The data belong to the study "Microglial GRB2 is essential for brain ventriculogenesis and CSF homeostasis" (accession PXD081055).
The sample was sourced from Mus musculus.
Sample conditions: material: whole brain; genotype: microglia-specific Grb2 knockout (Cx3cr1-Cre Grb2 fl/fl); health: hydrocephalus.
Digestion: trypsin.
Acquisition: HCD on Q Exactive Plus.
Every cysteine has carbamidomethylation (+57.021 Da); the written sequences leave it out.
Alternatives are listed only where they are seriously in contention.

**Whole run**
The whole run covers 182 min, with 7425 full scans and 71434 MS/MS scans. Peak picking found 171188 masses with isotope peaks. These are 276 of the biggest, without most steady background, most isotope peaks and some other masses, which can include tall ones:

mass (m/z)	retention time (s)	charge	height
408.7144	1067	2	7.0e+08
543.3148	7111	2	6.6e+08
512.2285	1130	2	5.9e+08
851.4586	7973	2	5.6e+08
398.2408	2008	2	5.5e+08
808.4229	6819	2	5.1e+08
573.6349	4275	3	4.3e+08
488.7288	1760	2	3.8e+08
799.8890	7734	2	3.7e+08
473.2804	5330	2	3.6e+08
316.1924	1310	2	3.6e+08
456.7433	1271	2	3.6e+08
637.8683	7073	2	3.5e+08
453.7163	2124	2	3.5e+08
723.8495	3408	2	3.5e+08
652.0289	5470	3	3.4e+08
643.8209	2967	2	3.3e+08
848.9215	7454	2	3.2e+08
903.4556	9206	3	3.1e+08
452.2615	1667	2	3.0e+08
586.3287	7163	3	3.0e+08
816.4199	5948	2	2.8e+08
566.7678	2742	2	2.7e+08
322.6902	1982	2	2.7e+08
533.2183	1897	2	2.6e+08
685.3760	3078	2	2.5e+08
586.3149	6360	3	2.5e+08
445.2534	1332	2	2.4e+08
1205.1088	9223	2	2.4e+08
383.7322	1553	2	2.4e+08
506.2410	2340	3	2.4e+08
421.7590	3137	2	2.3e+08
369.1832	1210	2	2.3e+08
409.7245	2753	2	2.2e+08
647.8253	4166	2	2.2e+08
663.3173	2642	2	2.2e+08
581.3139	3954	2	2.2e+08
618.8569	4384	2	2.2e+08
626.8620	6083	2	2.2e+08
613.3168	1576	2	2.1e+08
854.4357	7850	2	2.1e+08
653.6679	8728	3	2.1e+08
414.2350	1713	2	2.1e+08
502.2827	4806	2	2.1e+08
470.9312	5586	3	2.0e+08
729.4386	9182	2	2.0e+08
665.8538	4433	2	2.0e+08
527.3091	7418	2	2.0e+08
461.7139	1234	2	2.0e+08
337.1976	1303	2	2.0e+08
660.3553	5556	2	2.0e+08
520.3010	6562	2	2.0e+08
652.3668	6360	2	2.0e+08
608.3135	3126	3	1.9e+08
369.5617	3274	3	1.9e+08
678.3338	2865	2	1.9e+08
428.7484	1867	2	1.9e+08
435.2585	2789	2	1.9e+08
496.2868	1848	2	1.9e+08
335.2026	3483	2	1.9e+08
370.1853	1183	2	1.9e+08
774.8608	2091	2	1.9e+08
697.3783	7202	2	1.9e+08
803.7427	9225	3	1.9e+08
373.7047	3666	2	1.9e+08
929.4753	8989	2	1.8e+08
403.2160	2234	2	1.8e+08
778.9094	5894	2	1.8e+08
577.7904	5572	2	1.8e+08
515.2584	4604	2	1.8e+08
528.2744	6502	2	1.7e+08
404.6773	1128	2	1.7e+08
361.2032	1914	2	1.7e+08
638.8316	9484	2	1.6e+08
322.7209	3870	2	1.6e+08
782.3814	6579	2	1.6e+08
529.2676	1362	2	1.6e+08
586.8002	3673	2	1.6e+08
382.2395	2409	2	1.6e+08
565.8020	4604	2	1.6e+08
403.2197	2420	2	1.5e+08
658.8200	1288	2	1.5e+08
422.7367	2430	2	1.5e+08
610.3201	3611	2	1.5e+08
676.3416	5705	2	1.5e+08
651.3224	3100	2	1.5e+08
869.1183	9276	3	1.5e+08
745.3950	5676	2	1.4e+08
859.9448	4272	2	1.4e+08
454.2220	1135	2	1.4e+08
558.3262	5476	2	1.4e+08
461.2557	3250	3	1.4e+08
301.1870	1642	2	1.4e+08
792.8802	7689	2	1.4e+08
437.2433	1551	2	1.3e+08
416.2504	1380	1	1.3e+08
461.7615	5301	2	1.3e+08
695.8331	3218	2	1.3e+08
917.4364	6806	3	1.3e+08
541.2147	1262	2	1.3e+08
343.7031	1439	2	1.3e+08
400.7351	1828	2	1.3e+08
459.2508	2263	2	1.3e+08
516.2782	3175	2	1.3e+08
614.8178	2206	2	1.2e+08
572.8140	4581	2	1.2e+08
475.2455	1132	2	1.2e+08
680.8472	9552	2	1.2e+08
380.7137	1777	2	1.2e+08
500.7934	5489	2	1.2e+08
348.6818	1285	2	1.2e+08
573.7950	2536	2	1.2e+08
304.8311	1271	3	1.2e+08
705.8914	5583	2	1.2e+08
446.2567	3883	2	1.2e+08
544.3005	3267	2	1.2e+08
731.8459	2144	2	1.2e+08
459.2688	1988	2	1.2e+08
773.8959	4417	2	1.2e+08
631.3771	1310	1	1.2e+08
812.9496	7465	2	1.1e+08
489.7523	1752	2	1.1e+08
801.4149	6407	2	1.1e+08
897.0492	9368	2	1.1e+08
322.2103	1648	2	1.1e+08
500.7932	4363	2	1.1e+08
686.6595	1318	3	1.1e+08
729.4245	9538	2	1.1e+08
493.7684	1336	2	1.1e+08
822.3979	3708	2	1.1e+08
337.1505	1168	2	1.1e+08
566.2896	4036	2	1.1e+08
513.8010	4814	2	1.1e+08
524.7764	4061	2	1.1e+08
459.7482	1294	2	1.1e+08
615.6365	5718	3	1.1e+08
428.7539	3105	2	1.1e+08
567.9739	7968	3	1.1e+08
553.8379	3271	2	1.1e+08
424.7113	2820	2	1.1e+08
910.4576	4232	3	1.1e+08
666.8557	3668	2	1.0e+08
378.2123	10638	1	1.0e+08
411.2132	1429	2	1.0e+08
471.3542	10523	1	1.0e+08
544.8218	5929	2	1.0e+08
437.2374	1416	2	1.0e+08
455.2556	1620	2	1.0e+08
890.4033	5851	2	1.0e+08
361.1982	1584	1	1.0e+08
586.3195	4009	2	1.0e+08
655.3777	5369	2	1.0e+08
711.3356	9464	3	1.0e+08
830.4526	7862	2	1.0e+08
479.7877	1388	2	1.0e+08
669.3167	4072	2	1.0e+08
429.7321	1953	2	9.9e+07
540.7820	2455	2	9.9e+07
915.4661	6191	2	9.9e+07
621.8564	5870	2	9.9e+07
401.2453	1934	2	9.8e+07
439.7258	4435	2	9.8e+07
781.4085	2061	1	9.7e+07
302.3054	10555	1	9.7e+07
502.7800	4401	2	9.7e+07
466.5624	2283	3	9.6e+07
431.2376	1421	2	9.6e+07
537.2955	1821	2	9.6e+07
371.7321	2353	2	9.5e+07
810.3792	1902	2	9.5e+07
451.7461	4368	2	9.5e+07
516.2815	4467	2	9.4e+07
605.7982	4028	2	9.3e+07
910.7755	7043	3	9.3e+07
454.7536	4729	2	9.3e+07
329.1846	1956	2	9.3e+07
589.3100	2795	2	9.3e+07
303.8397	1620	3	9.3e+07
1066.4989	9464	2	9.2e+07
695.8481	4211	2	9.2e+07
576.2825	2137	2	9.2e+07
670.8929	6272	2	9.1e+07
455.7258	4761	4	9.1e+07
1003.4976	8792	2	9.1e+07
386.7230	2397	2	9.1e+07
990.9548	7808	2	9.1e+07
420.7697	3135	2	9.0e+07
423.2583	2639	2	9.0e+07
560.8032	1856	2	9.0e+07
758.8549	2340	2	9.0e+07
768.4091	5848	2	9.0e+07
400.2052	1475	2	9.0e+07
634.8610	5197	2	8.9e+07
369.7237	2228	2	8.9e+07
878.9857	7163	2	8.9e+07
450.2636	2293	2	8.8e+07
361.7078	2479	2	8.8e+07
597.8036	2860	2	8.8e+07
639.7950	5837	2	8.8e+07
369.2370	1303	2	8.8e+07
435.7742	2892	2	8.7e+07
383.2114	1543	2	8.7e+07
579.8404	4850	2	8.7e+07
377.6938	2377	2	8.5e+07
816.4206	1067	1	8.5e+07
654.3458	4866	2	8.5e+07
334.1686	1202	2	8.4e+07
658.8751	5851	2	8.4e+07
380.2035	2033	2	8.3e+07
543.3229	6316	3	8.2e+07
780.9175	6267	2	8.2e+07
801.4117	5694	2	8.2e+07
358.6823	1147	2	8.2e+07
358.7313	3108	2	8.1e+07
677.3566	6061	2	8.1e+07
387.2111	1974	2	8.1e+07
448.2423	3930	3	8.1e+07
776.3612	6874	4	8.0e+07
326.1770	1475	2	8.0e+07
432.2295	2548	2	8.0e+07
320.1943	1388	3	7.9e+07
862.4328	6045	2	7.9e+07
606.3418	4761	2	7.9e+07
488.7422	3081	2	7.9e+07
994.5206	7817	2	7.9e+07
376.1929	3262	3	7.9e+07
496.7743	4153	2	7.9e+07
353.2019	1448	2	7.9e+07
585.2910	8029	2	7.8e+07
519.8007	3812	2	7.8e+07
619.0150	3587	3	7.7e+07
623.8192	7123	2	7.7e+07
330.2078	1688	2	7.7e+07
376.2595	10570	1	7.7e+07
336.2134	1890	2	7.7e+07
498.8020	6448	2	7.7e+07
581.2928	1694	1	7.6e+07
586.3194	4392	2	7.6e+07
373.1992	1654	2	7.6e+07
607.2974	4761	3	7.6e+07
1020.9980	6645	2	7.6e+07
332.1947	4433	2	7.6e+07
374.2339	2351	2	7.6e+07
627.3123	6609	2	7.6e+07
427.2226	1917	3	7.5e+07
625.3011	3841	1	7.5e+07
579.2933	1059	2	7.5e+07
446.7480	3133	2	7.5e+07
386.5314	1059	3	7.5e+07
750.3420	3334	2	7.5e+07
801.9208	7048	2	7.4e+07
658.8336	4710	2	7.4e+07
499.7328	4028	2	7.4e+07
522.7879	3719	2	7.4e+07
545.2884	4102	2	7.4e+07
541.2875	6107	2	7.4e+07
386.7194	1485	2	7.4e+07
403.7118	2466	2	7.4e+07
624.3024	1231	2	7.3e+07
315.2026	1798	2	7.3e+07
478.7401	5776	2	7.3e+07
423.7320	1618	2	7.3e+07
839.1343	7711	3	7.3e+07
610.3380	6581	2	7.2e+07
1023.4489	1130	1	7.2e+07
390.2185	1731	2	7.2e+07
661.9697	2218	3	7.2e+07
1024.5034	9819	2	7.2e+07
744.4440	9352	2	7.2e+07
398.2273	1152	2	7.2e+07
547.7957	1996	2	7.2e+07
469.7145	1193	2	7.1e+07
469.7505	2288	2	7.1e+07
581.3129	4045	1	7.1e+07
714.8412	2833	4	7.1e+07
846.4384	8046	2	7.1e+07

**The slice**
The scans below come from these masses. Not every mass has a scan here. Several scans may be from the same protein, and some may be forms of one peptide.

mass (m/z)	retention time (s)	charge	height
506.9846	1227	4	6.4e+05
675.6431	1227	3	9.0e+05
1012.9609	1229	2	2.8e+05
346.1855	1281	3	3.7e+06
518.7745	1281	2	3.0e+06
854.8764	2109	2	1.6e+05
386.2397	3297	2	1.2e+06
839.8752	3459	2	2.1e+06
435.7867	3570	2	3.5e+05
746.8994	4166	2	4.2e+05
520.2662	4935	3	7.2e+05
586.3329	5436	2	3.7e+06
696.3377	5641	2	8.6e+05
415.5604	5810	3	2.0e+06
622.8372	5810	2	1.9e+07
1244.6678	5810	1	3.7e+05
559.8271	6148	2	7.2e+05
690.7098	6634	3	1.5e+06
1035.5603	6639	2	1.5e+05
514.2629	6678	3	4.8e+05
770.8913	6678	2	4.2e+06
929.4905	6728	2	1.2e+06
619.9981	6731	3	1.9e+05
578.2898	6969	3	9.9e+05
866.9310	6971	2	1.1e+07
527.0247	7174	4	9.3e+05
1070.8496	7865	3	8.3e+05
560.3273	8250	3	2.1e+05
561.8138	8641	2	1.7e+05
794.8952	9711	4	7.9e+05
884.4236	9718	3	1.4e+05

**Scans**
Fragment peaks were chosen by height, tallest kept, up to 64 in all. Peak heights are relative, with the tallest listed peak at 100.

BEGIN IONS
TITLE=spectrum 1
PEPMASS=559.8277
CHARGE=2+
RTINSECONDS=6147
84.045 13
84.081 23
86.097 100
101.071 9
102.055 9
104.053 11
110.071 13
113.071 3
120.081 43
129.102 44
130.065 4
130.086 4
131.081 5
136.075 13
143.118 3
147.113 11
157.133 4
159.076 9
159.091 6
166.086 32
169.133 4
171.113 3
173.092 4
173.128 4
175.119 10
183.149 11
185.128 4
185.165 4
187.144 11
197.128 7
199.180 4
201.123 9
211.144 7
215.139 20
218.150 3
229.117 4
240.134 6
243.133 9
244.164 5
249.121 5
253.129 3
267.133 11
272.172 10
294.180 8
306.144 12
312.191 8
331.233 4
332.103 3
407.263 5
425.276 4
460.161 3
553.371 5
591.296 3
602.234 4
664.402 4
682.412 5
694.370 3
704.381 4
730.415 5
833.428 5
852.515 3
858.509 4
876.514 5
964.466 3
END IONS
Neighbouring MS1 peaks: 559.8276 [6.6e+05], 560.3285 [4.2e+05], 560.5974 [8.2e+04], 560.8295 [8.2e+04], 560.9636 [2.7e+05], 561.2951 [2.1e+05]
Leading candidate: LEKPLTIGTF, probability 0.60
Matched peaks:
imm(E-H2O): 84.045
imm(K-NH3): 84.081
imm(L/I): 86.097
imm(E): 102.055
imm(F): 120.081
GT-CO internal: 131.081
IG-CO internal: 143.118
GT internal: 159.076
y1: 166.086
IG internal: 171.113
PL-CO internal: 183.149
PL internal: 211.144
a2: 215.139
b2: 243.133
y2-H2O: 249.121
y2: 267.133
PLT-H2O internal: 294.180
y3-H2O: 306.144
PLT internal: 312.191
PLTI internal: 425.276
b6-H2O: 664.402
b6: 682.412
y7-H2O: 730.415
b8: 852.515
y8-H2O: 858.509
y8: 876.514

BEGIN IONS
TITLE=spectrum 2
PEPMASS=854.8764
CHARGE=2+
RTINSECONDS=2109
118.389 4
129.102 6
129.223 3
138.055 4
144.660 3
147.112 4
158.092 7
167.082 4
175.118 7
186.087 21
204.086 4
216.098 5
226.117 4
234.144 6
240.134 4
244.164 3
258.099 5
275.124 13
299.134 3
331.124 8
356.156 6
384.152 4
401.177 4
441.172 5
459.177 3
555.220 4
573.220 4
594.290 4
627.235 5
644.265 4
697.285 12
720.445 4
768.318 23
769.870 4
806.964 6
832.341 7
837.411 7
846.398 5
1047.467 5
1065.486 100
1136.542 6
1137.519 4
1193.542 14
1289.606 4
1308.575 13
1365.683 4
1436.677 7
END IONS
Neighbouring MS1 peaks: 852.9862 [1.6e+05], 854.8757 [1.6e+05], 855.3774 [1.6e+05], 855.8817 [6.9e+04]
Leading candidate: NASGADGAPSLACTSDSK, probability 0.99
Matched peaks:
y1-H2O: 129.102
y1: 147.112
a2: 158.092
b2: 186.087
ASG internal: 216.098
GAP internal: 226.117
y2: 234.144
SGAD internal: 331.124
b5-NH3: 384.152
b5: 401.177
b7-H2O: 555.220
b7: 573.220
b8-NH3: 627.235
b8: 644.265
y6: 697.285
y7: 768.318
y10-H2O: 1047.467
y10: 1065.486
y12: 1193.542
y13: 1308.575

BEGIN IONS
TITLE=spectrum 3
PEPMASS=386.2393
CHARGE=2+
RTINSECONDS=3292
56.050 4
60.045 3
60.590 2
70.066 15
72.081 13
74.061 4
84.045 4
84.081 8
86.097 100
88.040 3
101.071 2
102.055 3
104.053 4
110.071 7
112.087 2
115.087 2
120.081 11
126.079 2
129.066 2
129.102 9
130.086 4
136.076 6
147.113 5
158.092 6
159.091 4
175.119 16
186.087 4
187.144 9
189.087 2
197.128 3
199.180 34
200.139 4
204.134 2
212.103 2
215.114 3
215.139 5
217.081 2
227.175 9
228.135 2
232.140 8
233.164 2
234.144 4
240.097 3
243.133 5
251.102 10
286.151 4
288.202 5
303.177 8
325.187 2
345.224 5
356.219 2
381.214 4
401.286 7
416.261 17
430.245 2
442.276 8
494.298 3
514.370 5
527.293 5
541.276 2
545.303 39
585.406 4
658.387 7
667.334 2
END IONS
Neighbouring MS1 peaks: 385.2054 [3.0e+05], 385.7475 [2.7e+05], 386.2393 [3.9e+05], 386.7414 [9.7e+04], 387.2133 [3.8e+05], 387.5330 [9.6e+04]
Leading candidate: LLEIAGR, probability 0.99
Matched peaks:
imm(E-H2O): 84.045
imm(L/I): 86.097
AG-CO internal: 101.071
imm(E): 102.055
imm(R-NH3): 112.087
AG internal: 129.066
y1-NH3: 158.092
y1: 175.119
a2: 199.180
y2-NH3: 215.114
LE-CO internal: 215.139
b2: 227.175
y2: 232.140
LE internal: 243.133
y3-NH3: 286.151
y3: 303.177
b3: 356.219
y4: 416.261
y5-H2O: 527.293
y5: 545.303
y6: 658.387

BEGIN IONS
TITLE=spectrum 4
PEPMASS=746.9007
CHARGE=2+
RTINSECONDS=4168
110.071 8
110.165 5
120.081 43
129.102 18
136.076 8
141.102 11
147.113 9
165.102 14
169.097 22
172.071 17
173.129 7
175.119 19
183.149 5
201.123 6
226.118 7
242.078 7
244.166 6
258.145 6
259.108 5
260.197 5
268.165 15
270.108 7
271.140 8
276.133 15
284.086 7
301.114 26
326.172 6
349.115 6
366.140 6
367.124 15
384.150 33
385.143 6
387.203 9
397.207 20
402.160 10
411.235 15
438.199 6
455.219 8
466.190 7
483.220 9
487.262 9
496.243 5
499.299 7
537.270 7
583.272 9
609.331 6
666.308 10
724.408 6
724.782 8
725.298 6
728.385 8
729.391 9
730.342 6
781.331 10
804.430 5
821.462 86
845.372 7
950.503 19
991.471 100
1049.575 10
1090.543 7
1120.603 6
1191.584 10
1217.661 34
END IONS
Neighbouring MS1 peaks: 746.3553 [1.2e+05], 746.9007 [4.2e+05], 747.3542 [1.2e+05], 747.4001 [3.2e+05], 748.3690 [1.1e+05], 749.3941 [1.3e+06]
Leading candidate: FQPAVEPPQPQVR, probability 0.99
Matched peaks:
imm(F): 120.081
y1: 175.119
b2-NH3: 259.108
PAV internal: 268.165
b2: 276.133
VEP internal: 326.172
PAVE internal: 397.207
y7++: 411.235
y4: 499.299
y11++: 609.331
y6: 724.408
y7-NH3: 804.430
y7: 821.462
y8: 950.503
y9: 1049.575
y10: 1120.603
y11: 1217.661
Looks chimeric with: NGETVPIDEQFDK (2+, m/z 746.35): y1 147.113, b2 172.071, b3 301.114, b4 402.160, y5 666.308, y6 781.331, y8 991.471, y9 1090.543, y10 1191.584

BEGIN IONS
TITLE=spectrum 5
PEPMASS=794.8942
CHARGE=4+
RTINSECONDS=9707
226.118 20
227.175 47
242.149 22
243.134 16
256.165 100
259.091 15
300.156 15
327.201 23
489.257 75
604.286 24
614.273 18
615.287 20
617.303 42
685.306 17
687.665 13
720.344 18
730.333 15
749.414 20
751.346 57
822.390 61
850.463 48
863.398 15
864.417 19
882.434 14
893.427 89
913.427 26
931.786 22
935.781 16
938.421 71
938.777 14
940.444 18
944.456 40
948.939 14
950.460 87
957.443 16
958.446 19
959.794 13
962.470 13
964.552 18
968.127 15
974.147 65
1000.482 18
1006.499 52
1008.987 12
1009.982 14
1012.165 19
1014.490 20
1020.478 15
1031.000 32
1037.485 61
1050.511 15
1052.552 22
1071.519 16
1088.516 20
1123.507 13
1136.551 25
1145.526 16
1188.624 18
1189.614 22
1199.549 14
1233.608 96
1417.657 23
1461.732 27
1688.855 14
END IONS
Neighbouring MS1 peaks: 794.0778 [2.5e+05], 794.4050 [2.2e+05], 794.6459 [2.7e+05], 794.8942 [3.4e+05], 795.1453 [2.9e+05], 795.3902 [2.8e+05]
Leading candidate: no peptide assigned

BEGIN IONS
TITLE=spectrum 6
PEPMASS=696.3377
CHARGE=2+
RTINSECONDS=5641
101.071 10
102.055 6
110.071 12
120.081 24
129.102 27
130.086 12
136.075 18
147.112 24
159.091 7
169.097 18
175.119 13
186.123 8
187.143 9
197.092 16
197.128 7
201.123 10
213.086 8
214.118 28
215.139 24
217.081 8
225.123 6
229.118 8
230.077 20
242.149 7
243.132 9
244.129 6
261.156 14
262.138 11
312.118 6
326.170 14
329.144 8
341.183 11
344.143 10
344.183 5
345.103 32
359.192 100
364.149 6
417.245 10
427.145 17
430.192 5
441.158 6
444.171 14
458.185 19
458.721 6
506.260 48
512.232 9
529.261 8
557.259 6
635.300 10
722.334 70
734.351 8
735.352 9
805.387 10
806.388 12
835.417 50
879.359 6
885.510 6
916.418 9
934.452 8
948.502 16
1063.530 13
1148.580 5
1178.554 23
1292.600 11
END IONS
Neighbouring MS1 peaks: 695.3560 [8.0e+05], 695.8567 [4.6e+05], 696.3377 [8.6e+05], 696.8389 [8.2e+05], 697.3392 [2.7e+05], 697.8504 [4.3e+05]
Leading candidate: VNDDLISEFPDK, probability 0.99
Matched peaks:
imm(E): 102.055
imm(F): 120.081
y1-H2O: 129.102
y1-NH3: 130.086
y1: 147.112
a2: 186.123
b2-NH3: 197.092
IS internal: 201.123
PD internal: 213.086
b2: 214.118
SE internal: 217.081
DL internal: 229.118
ND internal: 230.077
y2-H2O: 244.129
y2: 262.138
b3-NH3: 312.118
b3: 329.144
y3-H2O: 341.183
DDL internal: 344.143
NDD internal: 345.103
y3: 359.192
SEF internal: 364.149
b4-NH3: 427.145
b4: 444.171
NDDL internal: 458.185
y4: 506.260
a5: 529.261
b5: 557.259
y5: 635.300
y6: 722.334
y7: 835.417
y8: 948.502
y9: 1063.530
y10: 1178.554
y11: 1292.600

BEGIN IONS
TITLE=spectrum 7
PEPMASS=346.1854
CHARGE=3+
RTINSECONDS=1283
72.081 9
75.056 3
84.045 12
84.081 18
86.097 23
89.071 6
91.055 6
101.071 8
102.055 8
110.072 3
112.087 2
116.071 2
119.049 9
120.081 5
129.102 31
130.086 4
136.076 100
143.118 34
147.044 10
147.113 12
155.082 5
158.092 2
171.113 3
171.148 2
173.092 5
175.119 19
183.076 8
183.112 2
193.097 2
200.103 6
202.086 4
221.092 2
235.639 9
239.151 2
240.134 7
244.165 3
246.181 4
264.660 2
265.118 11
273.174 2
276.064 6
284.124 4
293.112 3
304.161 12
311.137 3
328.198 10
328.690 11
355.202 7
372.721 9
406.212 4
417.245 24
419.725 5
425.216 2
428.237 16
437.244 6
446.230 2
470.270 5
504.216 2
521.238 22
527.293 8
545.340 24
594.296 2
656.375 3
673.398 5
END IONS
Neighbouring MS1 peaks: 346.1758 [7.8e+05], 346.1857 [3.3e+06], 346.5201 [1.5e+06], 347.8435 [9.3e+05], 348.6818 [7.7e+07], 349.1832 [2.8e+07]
Leading candidate: YEAQKLER, probability 0.99
Matched peaks:
imm(E-H2O): 84.045
imm(K-NH3): 84.081
imm(L/I): 86.097
imm(Q): 101.071
imm(E): 102.055
imm(R-NH3): 112.087
imm(Y): 136.076
y1-NH3: 158.092
y1: 175.119
AQ internal: 200.103
y4-NH3++: 264.660
a2: 265.118
y4++: 273.174
b2: 293.112
y2: 304.161
y5-H2O++: 328.198
y5-NH3++: 328.690
y6++: 372.721
y3: 417.245
y7-H2O++: 428.237
y7++: 437.244
y4: 545.340
y5-NH3: 656.375
y5: 673.398

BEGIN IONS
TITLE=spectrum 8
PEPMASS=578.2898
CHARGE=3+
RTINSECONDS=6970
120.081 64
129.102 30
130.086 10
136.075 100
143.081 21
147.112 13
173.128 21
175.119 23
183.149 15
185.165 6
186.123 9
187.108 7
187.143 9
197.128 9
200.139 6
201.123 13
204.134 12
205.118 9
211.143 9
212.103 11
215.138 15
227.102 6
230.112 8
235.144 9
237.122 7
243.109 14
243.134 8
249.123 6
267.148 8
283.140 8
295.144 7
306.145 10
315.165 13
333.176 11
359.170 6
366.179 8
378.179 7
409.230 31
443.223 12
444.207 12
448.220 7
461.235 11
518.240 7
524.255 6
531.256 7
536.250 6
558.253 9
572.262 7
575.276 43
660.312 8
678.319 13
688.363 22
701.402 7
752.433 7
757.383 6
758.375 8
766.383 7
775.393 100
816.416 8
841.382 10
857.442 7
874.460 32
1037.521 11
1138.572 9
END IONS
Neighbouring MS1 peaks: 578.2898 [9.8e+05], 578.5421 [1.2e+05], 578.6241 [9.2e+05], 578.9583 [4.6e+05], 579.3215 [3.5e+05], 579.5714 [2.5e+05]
Leading candidate: AASAFFTYVSLNQEGK, probability 0.99
Matched peaks:
imm(F): 120.081
y1-H2O: 129.102
y1-NH3: 130.086
imm(Y): 136.075
b2: 143.081
y1: 147.112
SL-CO internal: 173.128
y2-H2O: 186.123
y2-NH3: 187.108
SL internal: 201.123
y2: 204.134
b3-H2O: 212.103
b3: 230.112
NQ internal: 243.109
FT internal: 249.123
FF-CO internal: 267.148
b4-H2O: 283.140
FF internal: 295.144
SAF internal: 306.145
y3-H2O: 315.165
y3: 333.176
AFF internal: 366.179
y4-H2O: 443.223
y4-NH3: 444.207
b5: 448.220
y4: 461.235
y5-NH3: 558.253
y5: 575.276
b7-H2O: 678.319
y6: 688.363
y7-H2O: 757.383
y7: 775.393
b8-H2O: 841.382
y8-NH3: 857.442
y8: 874.460
y9: 1037.521
y10: 1138.572

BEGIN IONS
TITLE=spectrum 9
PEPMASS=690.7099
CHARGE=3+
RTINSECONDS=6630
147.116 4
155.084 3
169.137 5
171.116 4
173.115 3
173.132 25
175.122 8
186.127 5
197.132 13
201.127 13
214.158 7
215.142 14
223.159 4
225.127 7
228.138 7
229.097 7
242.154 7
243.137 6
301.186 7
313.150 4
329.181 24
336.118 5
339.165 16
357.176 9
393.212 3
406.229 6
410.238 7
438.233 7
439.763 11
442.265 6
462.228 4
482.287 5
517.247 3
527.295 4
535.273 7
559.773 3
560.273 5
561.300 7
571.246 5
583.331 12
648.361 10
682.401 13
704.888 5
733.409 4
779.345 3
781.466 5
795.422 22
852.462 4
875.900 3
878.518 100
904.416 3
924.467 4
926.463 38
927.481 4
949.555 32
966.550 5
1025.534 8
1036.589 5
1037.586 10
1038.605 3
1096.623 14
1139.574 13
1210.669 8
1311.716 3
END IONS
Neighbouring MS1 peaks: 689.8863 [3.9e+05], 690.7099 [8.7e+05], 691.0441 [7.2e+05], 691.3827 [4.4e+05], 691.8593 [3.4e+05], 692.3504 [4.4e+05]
Leading candidate: TVQLYGPTNFAPVVTHVAR, probability 0.99
Matched peaks:
y3++: 173.115
a2: 173.132
y1: 175.122
b2: 201.127
a3: 301.186
PTN internal: 313.150
b3: 329.181
y8++: 439.763
b4: 442.265
y4: 482.287
y5: 583.331
y6: 682.401
y13++: 704.888
y14++: 733.409
y7: 781.466
y8: 878.518
y9: 949.555
y10: 1096.623
y11: 1210.669
y12: 1311.716
Looks chimeric with: ELNVMFIETSAK (2+, m/z 691.36): b3 357.176, y4 406.229, y5 535.273, y7 795.422, y8 926.463, y9 1025.534, y10 1139.574

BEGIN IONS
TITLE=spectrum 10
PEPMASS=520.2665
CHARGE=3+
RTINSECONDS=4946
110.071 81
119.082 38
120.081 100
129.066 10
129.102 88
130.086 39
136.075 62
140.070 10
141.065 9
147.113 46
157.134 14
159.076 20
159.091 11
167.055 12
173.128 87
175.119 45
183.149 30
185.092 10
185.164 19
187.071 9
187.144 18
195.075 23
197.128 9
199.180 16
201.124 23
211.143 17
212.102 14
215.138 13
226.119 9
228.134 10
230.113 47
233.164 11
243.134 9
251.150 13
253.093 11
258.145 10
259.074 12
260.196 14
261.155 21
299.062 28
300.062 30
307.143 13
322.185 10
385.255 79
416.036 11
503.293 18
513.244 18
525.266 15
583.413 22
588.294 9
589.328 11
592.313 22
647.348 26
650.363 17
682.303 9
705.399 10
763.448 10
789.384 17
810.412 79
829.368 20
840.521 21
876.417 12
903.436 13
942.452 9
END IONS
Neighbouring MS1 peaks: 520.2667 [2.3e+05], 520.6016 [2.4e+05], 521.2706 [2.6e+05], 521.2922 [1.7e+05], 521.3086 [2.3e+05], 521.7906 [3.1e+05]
Leading candidate: QTLEALNYLHDNK, probability 0.99
Matched peaks:
imm(H): 110.071
y1-H2O: 129.102
y1-NH3: 130.086
imm(Y): 136.075
y1: 147.113
b2-H2O: 212.102
b2: 230.113
y2: 261.155
y4: 513.244
b5-H2O: 525.266
b10++: 592.313
y6: 789.384
y7: 903.436

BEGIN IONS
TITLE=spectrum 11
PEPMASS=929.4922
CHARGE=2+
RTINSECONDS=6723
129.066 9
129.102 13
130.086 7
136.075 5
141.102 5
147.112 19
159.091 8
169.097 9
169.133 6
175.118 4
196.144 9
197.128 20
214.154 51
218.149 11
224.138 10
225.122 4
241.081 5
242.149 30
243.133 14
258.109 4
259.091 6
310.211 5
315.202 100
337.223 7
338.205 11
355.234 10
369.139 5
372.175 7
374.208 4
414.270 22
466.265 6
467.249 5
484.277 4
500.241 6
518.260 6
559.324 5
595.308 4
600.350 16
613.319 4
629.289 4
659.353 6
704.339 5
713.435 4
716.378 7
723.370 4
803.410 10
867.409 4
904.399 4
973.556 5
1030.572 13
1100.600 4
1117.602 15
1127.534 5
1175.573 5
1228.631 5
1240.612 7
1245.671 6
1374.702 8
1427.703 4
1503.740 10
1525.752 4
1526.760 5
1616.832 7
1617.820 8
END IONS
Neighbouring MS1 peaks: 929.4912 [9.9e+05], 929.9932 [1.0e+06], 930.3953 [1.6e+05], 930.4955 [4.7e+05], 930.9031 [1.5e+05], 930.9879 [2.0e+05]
Leading candidate: QIIEEQSGPYIWVPAK, probability 0.99
Matched peaks:
y1-H2O: 129.102
y1-NH3: 130.086
imm(Y): 136.075
PA-CO internal: 141.102
y1: 147.112
imm(W): 159.091
PA internal: 169.097
VP-CO internal: 169.133
VP internal: 197.128
a2: 214.154
y2: 218.149
b2-H2O: 224.138
b2-NH3: 225.122
EE-H2O internal: 241.081
b2: 242.149
IE internal: 243.133
EQ internal: 258.109
EE internal: 259.091
y3: 315.202
b3-H2O: 337.223
b3-NH3: 338.205
b3: 355.234
IEE internal: 372.175
PYI internal: 374.208
y4: 414.270
b4-H2O: 466.265
b4-NH3: 467.249
b4: 484.277
b5-H2O: 595.308
y5: 600.350
b5: 613.319
PYIWV internal: 659.353
y6: 713.435
b6-H2O: 723.370
y8: 973.556
y9: 1030.572
y10: 1117.602
b10-H2O: 1127.534
y11-NH3: 1228.631
b11-H2O: 1240.612
y11: 1245.671
y12: 1374.702
y13: 1503.740
b13-H2O: 1525.752
b13-NH3: 1526.760
y14: 1616.832

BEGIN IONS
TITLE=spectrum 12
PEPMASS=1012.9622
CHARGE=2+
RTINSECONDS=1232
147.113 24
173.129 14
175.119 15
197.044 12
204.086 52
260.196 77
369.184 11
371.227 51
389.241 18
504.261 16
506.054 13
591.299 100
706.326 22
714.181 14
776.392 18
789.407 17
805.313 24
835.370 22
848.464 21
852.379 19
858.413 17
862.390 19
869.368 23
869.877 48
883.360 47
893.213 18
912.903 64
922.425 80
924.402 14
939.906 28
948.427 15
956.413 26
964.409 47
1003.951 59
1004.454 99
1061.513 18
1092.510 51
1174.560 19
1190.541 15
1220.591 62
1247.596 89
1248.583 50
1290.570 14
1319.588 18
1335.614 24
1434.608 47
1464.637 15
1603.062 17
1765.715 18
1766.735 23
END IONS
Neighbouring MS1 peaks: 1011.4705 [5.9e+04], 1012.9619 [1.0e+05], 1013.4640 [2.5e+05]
Leading candidate: LSSGSEEDKKEEDSDEIK, probability 0.99
Matched peaks:
y1: 147.113
a2: 173.129
y2: 260.196
y3-H2O: 371.227
y3: 389.241
y4: 504.261
y5: 591.299
y6: 706.326
b8: 805.313
y7: 835.370
b16++: 883.360
y16++: 912.903
b17++: 939.906
y17++: 956.413
y8: 964.409
precursor-H2O++: 1003.951
precursor-NH3++: 1004.454
b10: 1061.513
y9: 1092.510
b11: 1190.541
y10: 1220.591
b12: 1319.588
y11: 1335.614
b13: 1434.608
b16: 1765.715

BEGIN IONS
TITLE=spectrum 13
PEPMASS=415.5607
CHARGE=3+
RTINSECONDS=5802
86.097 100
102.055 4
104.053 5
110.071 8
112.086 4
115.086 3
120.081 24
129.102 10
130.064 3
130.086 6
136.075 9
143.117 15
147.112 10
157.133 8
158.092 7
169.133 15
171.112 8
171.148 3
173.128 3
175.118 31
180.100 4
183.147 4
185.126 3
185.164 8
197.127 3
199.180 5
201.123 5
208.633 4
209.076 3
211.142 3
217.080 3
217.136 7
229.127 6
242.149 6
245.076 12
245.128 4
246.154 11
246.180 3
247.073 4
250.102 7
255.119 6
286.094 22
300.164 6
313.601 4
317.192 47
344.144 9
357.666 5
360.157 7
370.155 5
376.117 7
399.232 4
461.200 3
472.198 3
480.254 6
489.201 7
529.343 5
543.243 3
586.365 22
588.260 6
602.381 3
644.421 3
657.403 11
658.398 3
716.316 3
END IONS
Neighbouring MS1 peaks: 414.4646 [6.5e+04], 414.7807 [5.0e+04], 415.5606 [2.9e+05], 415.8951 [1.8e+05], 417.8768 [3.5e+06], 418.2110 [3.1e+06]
Leading candidate: LMDEVAGIVAAR, probability 0.99
Matched peaks:
imm(L/I): 86.097
imm(E): 102.055
imm(M): 104.053
imm(R-NH3): 112.086
VA-CO internal: 143.117
y1-NH3: 158.092
VA internal: 171.112
y1: 175.118
y4++: 208.633
DE-CO internal: 217.080
a2: 217.136
y2-NH3: 229.127
AGI internal: 242.149
DE internal: 245.076
b2: 245.128
y2: 246.154
MD internal: 247.073
y3-NH3: 300.164
y3: 317.192
DEV internal: 344.144
b3: 360.157
MDE internal: 376.117
y4-NH3: 399.232
b4: 489.201
y5: 529.343
y6: 586.365
b5: 588.260
y7: 657.403
b7: 716.316

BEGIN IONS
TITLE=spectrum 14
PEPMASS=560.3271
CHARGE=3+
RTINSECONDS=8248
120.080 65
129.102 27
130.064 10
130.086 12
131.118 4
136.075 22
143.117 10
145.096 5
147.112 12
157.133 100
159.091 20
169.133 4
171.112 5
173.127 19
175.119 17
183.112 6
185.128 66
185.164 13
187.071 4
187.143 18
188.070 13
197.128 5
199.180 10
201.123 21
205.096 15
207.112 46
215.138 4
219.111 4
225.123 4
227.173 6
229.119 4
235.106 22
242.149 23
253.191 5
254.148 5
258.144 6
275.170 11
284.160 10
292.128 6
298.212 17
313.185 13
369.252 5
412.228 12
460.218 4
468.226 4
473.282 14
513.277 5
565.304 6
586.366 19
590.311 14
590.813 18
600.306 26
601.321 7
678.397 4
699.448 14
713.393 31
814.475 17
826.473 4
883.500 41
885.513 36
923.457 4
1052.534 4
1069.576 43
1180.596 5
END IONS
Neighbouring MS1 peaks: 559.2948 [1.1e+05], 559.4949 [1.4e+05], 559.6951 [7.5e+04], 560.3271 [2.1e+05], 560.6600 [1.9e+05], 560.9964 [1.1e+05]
Leading candidate: ALLALQWGLLSTHQK, probability 0.99
Matched peaks:
y1-H2O: 129.102
y1-NH3: 130.086
GL-CO internal: 143.117
y1: 147.112
a2: 157.133
imm(W): 159.091
GL internal: 171.112
LS-CO internal: 173.127
LS-H2O internal: 183.112
b2: 185.128
LL-CO internal: 199.180
LS internal: 201.123
LL internal: 227.173
LQ internal: 242.149
y2-NH3: 258.144
y2: 275.170
b3: 298.212
ALQ internal: 313.185
b4: 369.252
y3: 412.228
y4: 513.277
y10-H2O++: 590.311
y10-NH3++: 590.813
y5: 600.306
y6: 713.393
y7: 826.473
y8: 883.500
y9: 1069.576
y10-NH3: 1180.596

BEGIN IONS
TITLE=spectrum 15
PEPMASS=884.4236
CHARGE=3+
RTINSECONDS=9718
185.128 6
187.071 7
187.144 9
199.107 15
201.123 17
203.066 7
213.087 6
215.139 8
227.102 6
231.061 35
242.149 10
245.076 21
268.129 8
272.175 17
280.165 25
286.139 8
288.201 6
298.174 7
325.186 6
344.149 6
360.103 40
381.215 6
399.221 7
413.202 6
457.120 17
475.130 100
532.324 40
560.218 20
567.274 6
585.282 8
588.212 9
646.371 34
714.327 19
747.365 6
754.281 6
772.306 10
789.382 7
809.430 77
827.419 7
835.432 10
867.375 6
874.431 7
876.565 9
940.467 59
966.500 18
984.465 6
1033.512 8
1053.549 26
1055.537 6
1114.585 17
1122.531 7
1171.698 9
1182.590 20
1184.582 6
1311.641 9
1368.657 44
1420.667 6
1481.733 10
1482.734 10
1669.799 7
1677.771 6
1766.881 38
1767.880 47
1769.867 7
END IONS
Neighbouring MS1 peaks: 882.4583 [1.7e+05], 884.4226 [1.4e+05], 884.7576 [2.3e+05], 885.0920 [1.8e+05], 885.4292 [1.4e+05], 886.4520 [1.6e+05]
Leading candidate: DDEDIPTVPSTLGEELMYNPFLR, probability 0.99
Matched peaks:
GE internal: 187.071
TL-CO internal: 187.144
PT internal: 199.107
TV internal: 201.123
a2: 203.066
TL internal: 215.139
b2: 231.061
DE internal: 245.076
PST-H2O internal: 268.129
PTV-H2O internal: 280.165
PST internal: 286.139
y2: 288.201
PTV internal: 298.174
b3: 360.103
PSTL internal: 399.221
b4-H2O: 457.120
b4: 475.130
y4: 532.324
a5: 560.218
PSTLGE internal: 585.282
b5: 588.212
y5: 646.371
y6: 809.430
b8-H2O: 867.375
y7: 940.467
y8: 1053.549
y9: 1182.590
y10: 1311.641
y11: 1368.657
y12: 1481.733
y12 13C: 1482.734
y14: 1669.799
y15: 1766.881
y15 13C: 1767.880

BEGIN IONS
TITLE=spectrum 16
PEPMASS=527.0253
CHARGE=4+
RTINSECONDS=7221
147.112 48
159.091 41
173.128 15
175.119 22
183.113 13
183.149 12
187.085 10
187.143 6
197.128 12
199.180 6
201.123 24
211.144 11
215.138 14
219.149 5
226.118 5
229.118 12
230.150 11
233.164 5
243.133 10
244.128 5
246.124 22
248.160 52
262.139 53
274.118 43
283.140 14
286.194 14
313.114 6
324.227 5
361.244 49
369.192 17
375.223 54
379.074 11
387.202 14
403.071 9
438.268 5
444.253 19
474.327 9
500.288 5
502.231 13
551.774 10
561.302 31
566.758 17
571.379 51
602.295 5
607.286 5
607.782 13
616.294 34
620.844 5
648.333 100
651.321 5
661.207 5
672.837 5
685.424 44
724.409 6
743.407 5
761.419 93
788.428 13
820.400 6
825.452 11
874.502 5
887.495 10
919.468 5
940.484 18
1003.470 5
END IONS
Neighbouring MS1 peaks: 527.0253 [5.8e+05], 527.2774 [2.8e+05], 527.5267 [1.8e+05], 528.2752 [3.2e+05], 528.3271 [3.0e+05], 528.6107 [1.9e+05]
Leading candidate: unknown

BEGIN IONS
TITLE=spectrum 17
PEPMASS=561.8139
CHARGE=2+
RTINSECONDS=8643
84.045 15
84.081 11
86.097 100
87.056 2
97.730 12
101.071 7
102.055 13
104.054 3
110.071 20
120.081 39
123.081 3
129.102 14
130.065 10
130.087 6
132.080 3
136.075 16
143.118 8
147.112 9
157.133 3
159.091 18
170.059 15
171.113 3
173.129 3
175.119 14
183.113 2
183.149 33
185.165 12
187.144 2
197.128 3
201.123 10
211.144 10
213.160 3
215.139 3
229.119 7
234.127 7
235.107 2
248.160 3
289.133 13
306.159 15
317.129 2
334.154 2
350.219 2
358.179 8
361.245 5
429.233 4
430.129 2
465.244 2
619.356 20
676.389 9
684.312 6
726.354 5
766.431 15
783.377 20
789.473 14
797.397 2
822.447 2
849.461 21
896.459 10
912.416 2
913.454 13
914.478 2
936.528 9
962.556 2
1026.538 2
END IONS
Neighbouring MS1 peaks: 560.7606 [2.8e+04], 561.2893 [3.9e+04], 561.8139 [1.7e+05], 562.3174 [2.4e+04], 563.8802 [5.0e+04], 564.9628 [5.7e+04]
Leading candidate: WFLSLDLTK, probability 0.99
Matched peaks:
imm(K-NH3): 84.081
imm(L/I): 86.097
imm(F): 120.081
y1-H2O: 129.102
y1-NH3: 130.087
y1: 147.112
imm(W): 159.091
y2: 248.160
a2: 306.159
b2: 334.154
y3: 361.245
b3-H2O: 429.233
y6: 676.389
y7: 789.473
y8: 936.528

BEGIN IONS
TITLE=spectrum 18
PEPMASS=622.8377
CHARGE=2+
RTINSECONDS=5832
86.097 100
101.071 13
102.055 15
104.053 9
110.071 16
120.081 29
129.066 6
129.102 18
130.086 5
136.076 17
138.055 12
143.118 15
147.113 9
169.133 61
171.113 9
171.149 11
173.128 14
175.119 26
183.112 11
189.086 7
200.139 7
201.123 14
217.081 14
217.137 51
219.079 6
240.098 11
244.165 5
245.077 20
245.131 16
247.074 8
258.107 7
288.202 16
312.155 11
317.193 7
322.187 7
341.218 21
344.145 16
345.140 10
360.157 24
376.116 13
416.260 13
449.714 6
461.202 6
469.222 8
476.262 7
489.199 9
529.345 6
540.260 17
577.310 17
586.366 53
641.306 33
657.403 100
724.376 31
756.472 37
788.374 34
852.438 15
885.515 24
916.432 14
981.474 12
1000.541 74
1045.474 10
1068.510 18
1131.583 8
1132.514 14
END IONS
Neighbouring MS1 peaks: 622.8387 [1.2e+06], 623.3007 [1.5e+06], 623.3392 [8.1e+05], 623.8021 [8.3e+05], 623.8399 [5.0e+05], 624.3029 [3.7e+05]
Same neutral mass as scan 13, at another charge. Shared peaks include scan 13's b2, b3, b4, y1, y3, y5, y6 and y7.
Leading candidate: LMDEVAGIVAAR, probability 0.99
Matched peaks:
imm(L/I): 86.097
AG-CO internal: 101.071
imm(E): 102.055
imm(M): 104.053
AG internal: 129.066
VA-CO internal: 143.118
VA internal: 171.113
y1: 175.119
DE-CO internal: 217.081
a2: 217.137
MD-CO internal: 219.079
DE internal: 245.077
b2: 245.131
MD internal: 247.074
y3: 317.193
VAGI internal: 341.218
DEV internal: 344.145
b3: 360.157
MDE internal: 376.116
y4: 416.260
a4: 461.202
b4: 489.199
y5: 529.345
y6: 586.366
y7: 657.403
y8: 756.472
y9: 885.515
y10: 1000.541
y11: 1131.583

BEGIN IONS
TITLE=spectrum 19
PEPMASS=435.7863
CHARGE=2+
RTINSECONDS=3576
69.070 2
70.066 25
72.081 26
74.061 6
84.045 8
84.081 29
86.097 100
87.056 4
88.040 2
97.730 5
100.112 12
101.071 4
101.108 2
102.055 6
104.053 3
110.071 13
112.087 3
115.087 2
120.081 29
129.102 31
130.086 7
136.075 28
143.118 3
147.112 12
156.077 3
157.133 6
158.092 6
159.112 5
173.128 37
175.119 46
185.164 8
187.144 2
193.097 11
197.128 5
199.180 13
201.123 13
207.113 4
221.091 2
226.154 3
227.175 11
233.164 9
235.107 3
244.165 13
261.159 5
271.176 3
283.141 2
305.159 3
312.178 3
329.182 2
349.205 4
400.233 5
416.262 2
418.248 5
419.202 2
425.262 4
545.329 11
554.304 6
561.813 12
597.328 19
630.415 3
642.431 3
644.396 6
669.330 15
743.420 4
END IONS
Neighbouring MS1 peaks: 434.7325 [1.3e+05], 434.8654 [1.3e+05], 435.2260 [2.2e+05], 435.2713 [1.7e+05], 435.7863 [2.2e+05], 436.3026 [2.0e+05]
Leading candidate: ILVPVTTK, probability 0.95
Matched peaks:
imm(P): 70.066
imm(V): 72.081
imm(T): 74.061
imm(K-NH3): 84.081
imm(L/I): 86.097
imm(K): 101.108
y1-H2O: 129.102
y1-NH3: 130.086
y1: 147.112
a2: 199.180
b2: 227.175
y3: 349.205
y5: 545.329
y6: 644.396

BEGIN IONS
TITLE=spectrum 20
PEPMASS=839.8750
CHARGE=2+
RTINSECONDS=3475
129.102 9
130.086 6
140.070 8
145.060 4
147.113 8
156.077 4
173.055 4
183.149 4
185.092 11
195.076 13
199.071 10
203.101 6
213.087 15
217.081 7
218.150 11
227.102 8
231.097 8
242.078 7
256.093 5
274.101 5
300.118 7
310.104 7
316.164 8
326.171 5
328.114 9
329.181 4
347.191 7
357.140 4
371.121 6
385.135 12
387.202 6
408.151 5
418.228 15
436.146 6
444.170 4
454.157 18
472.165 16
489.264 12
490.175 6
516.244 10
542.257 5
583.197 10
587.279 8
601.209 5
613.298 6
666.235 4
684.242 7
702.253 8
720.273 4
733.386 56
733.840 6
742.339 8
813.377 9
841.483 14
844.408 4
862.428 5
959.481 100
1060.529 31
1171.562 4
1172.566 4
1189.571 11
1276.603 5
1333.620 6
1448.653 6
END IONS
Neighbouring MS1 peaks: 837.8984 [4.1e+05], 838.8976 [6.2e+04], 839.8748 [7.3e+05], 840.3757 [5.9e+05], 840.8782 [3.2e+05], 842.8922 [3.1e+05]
Leading candidate: ETDGSETPEPFAAEAK, probability 0.99
Matched peaks:
y1-H2O: 129.102
y1-NH3: 130.086
GS internal: 145.060
y1: 147.113
DG internal: 173.055
TD-H2O internal: 199.071
a2: 203.101
b2-H2O: 213.087
TD internal: 217.081
y2: 218.150
PE internal: 227.102
b2: 231.097
TDG-H2O internal: 256.093
TDG internal: 274.101
PFA internal: 316.164
b3-H2O: 328.114
y3-H2O: 329.181
y3: 347.191
b4-H2O: 385.135
PFAA internal: 387.202
y4: 418.228
b5-H2O: 472.165
y5: 489.264
b5: 490.175
PFAAE internal: 516.244
PEPFA internal: 542.257
PFAAEA internal: 587.279
b6-H2O: 601.209
PEPFAA internal: 613.298
b7-H2O: 702.253
b7: 720.273
y7: 733.386
y8: 862.428
y9: 959.481
y10: 1060.529
y11-H2O: 1171.562
y11-H2O 13C: 1172.566
y11: 1189.571
y12: 1276.603
y13: 1333.620
y14: 1448.653

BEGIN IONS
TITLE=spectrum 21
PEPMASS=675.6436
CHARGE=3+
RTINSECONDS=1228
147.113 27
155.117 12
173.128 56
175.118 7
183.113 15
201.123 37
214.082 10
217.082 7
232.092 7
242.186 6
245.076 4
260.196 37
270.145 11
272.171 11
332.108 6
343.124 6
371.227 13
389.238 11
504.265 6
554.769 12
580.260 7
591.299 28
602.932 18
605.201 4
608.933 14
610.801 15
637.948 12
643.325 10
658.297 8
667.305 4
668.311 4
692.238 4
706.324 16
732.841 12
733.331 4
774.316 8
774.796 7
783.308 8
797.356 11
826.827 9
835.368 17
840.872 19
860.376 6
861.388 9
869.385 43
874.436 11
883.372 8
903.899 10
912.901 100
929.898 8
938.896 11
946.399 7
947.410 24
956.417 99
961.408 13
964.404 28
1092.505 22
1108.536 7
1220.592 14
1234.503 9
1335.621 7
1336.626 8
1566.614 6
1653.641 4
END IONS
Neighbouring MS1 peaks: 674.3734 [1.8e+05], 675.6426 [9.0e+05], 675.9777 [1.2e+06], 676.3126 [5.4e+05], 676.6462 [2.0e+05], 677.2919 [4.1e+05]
The same neutral mass as scan 12, in a different charge state and at about the same time. Recurring here: scan 12's y6, y7, y8, y9, y10, y11, y16++ and y17++.
Leading candidate: LSSGSEEDKKEEDSDEIK, probability 0.99
Matched peaks:
y1: 147.113
a2: 173.128
b2-H2O: 183.113
b2: 201.123
SSG-H2O internal: 214.082
SE internal: 217.082
SSG internal: 232.092
y2-H2O: 242.186
ED internal: 245.076
y2: 260.196
b3-H2O: 270.145
EDS internal: 332.108
y3-H2O: 371.227
y3: 389.238
y4: 504.265
y5: 591.299
y16+++: 608.933
y10++: 610.801
y17+++: 637.948
y11++: 668.311
y6: 706.324
y12++: 732.841
y13++: 797.356
y7: 835.368
y14++: 840.872
y15-H2O++: 860.376
y15++: 869.385
b16++: 883.372
y16-H2O++: 903.899
y16++: 912.901
y8-H2O: 946.399
y17-H2O++: 947.410
y17++: 956.417
y8: 964.404
y9: 1092.505
y10: 1220.592
y11: 1335.621
y11 13C: 1336.626

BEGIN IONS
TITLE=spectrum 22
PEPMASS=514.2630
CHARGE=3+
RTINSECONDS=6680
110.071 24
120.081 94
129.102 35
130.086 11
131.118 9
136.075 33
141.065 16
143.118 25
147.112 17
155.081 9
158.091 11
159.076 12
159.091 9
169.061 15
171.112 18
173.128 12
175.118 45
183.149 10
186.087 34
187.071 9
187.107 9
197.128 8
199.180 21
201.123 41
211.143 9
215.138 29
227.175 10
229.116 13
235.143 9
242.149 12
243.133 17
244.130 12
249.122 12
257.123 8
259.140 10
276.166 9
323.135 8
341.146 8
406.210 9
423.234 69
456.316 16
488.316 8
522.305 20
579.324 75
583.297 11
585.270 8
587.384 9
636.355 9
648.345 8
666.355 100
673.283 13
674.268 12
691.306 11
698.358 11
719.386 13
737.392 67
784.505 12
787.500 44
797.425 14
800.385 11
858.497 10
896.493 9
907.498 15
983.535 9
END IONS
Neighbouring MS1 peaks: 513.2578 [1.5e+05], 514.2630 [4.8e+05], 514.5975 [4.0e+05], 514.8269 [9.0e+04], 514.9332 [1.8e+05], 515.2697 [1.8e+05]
Leading candidate: ANATEFGLASGVFTR, probability 0.99
Matched peaks:
imm(F): 120.081
AS-H2O internal: 141.065
GL-CO internal: 143.118
a2: 158.091
AS internal: 159.076
b2-NH3: 169.061
GL internal: 171.112
y1: 175.118
b2: 186.087
GLA internal: 242.149
SGV internal: 244.130
FT internal: 249.122
b3: 257.123
y2-NH3: 259.140
y2: 276.166
b4-NH3: 341.146
y3-NH3: 406.210
y3: 423.234
y4: 522.305
y5: 579.324
y11-H2O++: 583.297
y6-H2O: 648.345
y6: 666.355
b7: 691.306
y7-H2O: 719.386
y7: 737.392
y9: 907.498

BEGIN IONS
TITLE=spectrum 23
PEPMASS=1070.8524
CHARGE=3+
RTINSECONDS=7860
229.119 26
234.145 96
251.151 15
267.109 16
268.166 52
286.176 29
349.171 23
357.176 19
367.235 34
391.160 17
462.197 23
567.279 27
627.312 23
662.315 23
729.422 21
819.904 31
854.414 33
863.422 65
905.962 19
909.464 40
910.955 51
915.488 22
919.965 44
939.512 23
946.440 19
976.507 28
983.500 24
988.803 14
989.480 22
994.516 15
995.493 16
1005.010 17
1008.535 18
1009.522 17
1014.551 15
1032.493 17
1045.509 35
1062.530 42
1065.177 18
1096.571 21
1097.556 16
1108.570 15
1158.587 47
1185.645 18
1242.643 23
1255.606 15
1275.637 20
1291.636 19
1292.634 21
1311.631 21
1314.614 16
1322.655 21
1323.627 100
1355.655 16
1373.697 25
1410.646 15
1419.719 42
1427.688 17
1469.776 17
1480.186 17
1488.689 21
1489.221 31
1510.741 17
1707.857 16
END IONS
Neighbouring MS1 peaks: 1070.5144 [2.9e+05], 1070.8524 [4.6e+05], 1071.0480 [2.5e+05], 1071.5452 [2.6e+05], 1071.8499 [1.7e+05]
Leading candidate: IQNTQCLLNVEHLSASCPHVTLQFADSK, probability 0.60
Matched peaks:
y2: 234.145
y3: 349.171
y5: 567.279
y8: 909.464
y9: 1008.535
precursor-NH3+++: 1065.177
y11: 1242.643
b23++: 1322.655
b26++: 1489.221

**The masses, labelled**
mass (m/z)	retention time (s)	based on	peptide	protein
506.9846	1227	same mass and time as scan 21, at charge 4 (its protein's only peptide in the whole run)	LSSGSEEDKKEEDSDEIK	Chordc1 (rests on one peptide)
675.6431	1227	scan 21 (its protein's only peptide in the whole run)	LSSGSEEDKKEEDSDEIK	Chordc1 (rests on one peptide)
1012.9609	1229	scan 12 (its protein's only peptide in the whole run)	LSSGSEEDKKEEDSDEIK	Chordc1 (rests on one peptide)
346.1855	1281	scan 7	YEAQKLER	Acot7
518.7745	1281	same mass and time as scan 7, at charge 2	YEAQKLER	Acot7
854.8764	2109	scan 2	NASGADGAPSLACTSDSK	Prrc2b
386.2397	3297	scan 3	LLEIAGR	Haghl
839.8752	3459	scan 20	ETDGSETPEPFAAEAK	Snd1
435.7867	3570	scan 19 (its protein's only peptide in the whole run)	ILVPVTTK	Ric8b (rests on one peptide)
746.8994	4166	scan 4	FQPAVEPPQPQVR	Haghl
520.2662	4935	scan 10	QTLEALNYLHDNK	Slk
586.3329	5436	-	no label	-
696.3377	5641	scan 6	VNDDLISEFPDK	Dlg1
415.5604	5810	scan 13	LMDEVAGIVAAR	Acot7
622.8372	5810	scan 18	LMDEVAGIVAAR	Acot7
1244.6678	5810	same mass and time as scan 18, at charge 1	LMDEVAGIVAAR	Acot7
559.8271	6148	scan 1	LEKPLTIGTF (uncertain)	Cpne5, if the peptide is right
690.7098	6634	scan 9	TVQLYGPTNFAPVVTHVAR	Cpne5
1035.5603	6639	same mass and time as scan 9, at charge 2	TVQLYGPTNFAPVVTHVAR	Cpne5
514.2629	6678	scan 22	ANATEFGLASGVFTR	Aldh1l1
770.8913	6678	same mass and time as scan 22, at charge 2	ANATEFGLASGVFTR	Aldh1l1
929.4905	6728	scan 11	QIIEEQSGPYIWVPAK	Dlg1
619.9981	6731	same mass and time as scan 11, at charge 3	QIIEEQSGPYIWVPAK	Dlg1
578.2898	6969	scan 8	AASAFFTYVSLNQEGK	Acot7
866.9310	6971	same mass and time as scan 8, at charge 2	AASAFFTYVSLNQEGK	Acot7
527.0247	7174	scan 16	no label	-
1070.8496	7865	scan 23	IQNTQCLLNVEHLSASCPHVTLQFADSK (uncertain)	Snd1, if the peptide is right
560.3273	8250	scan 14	ALLALQWGLLSTHQK	Haghl
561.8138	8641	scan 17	WFLSLDLTK	Wfs1
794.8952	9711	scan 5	no label	-
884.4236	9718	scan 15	DDEDIPTVPSTLGEELMYNPFLR	Haghl

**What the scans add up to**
- Scans 3, 4, 14 and 15: 4 peptides of Hydroxyacylglutathione hydrolase-like protein (Haghl, Q9DB32). These scans cover residues 36-42, 204-226 and 255-282 of its 283 residues.
- Scans 6 and 11: 2 peptides of Disks large homolog 1 (Dlg1, Q811D0). These scans cover residues 728-739 and 887-902 of its 905 residues.
- Scans 7, 8, 13 and 18: 3 peptides of Cytosolic acyl coenzyme A thioester hydrolase (Acot7, Q91V12). These scans cover residues 195-202, 254-265 and 326-341 of its 381 residues.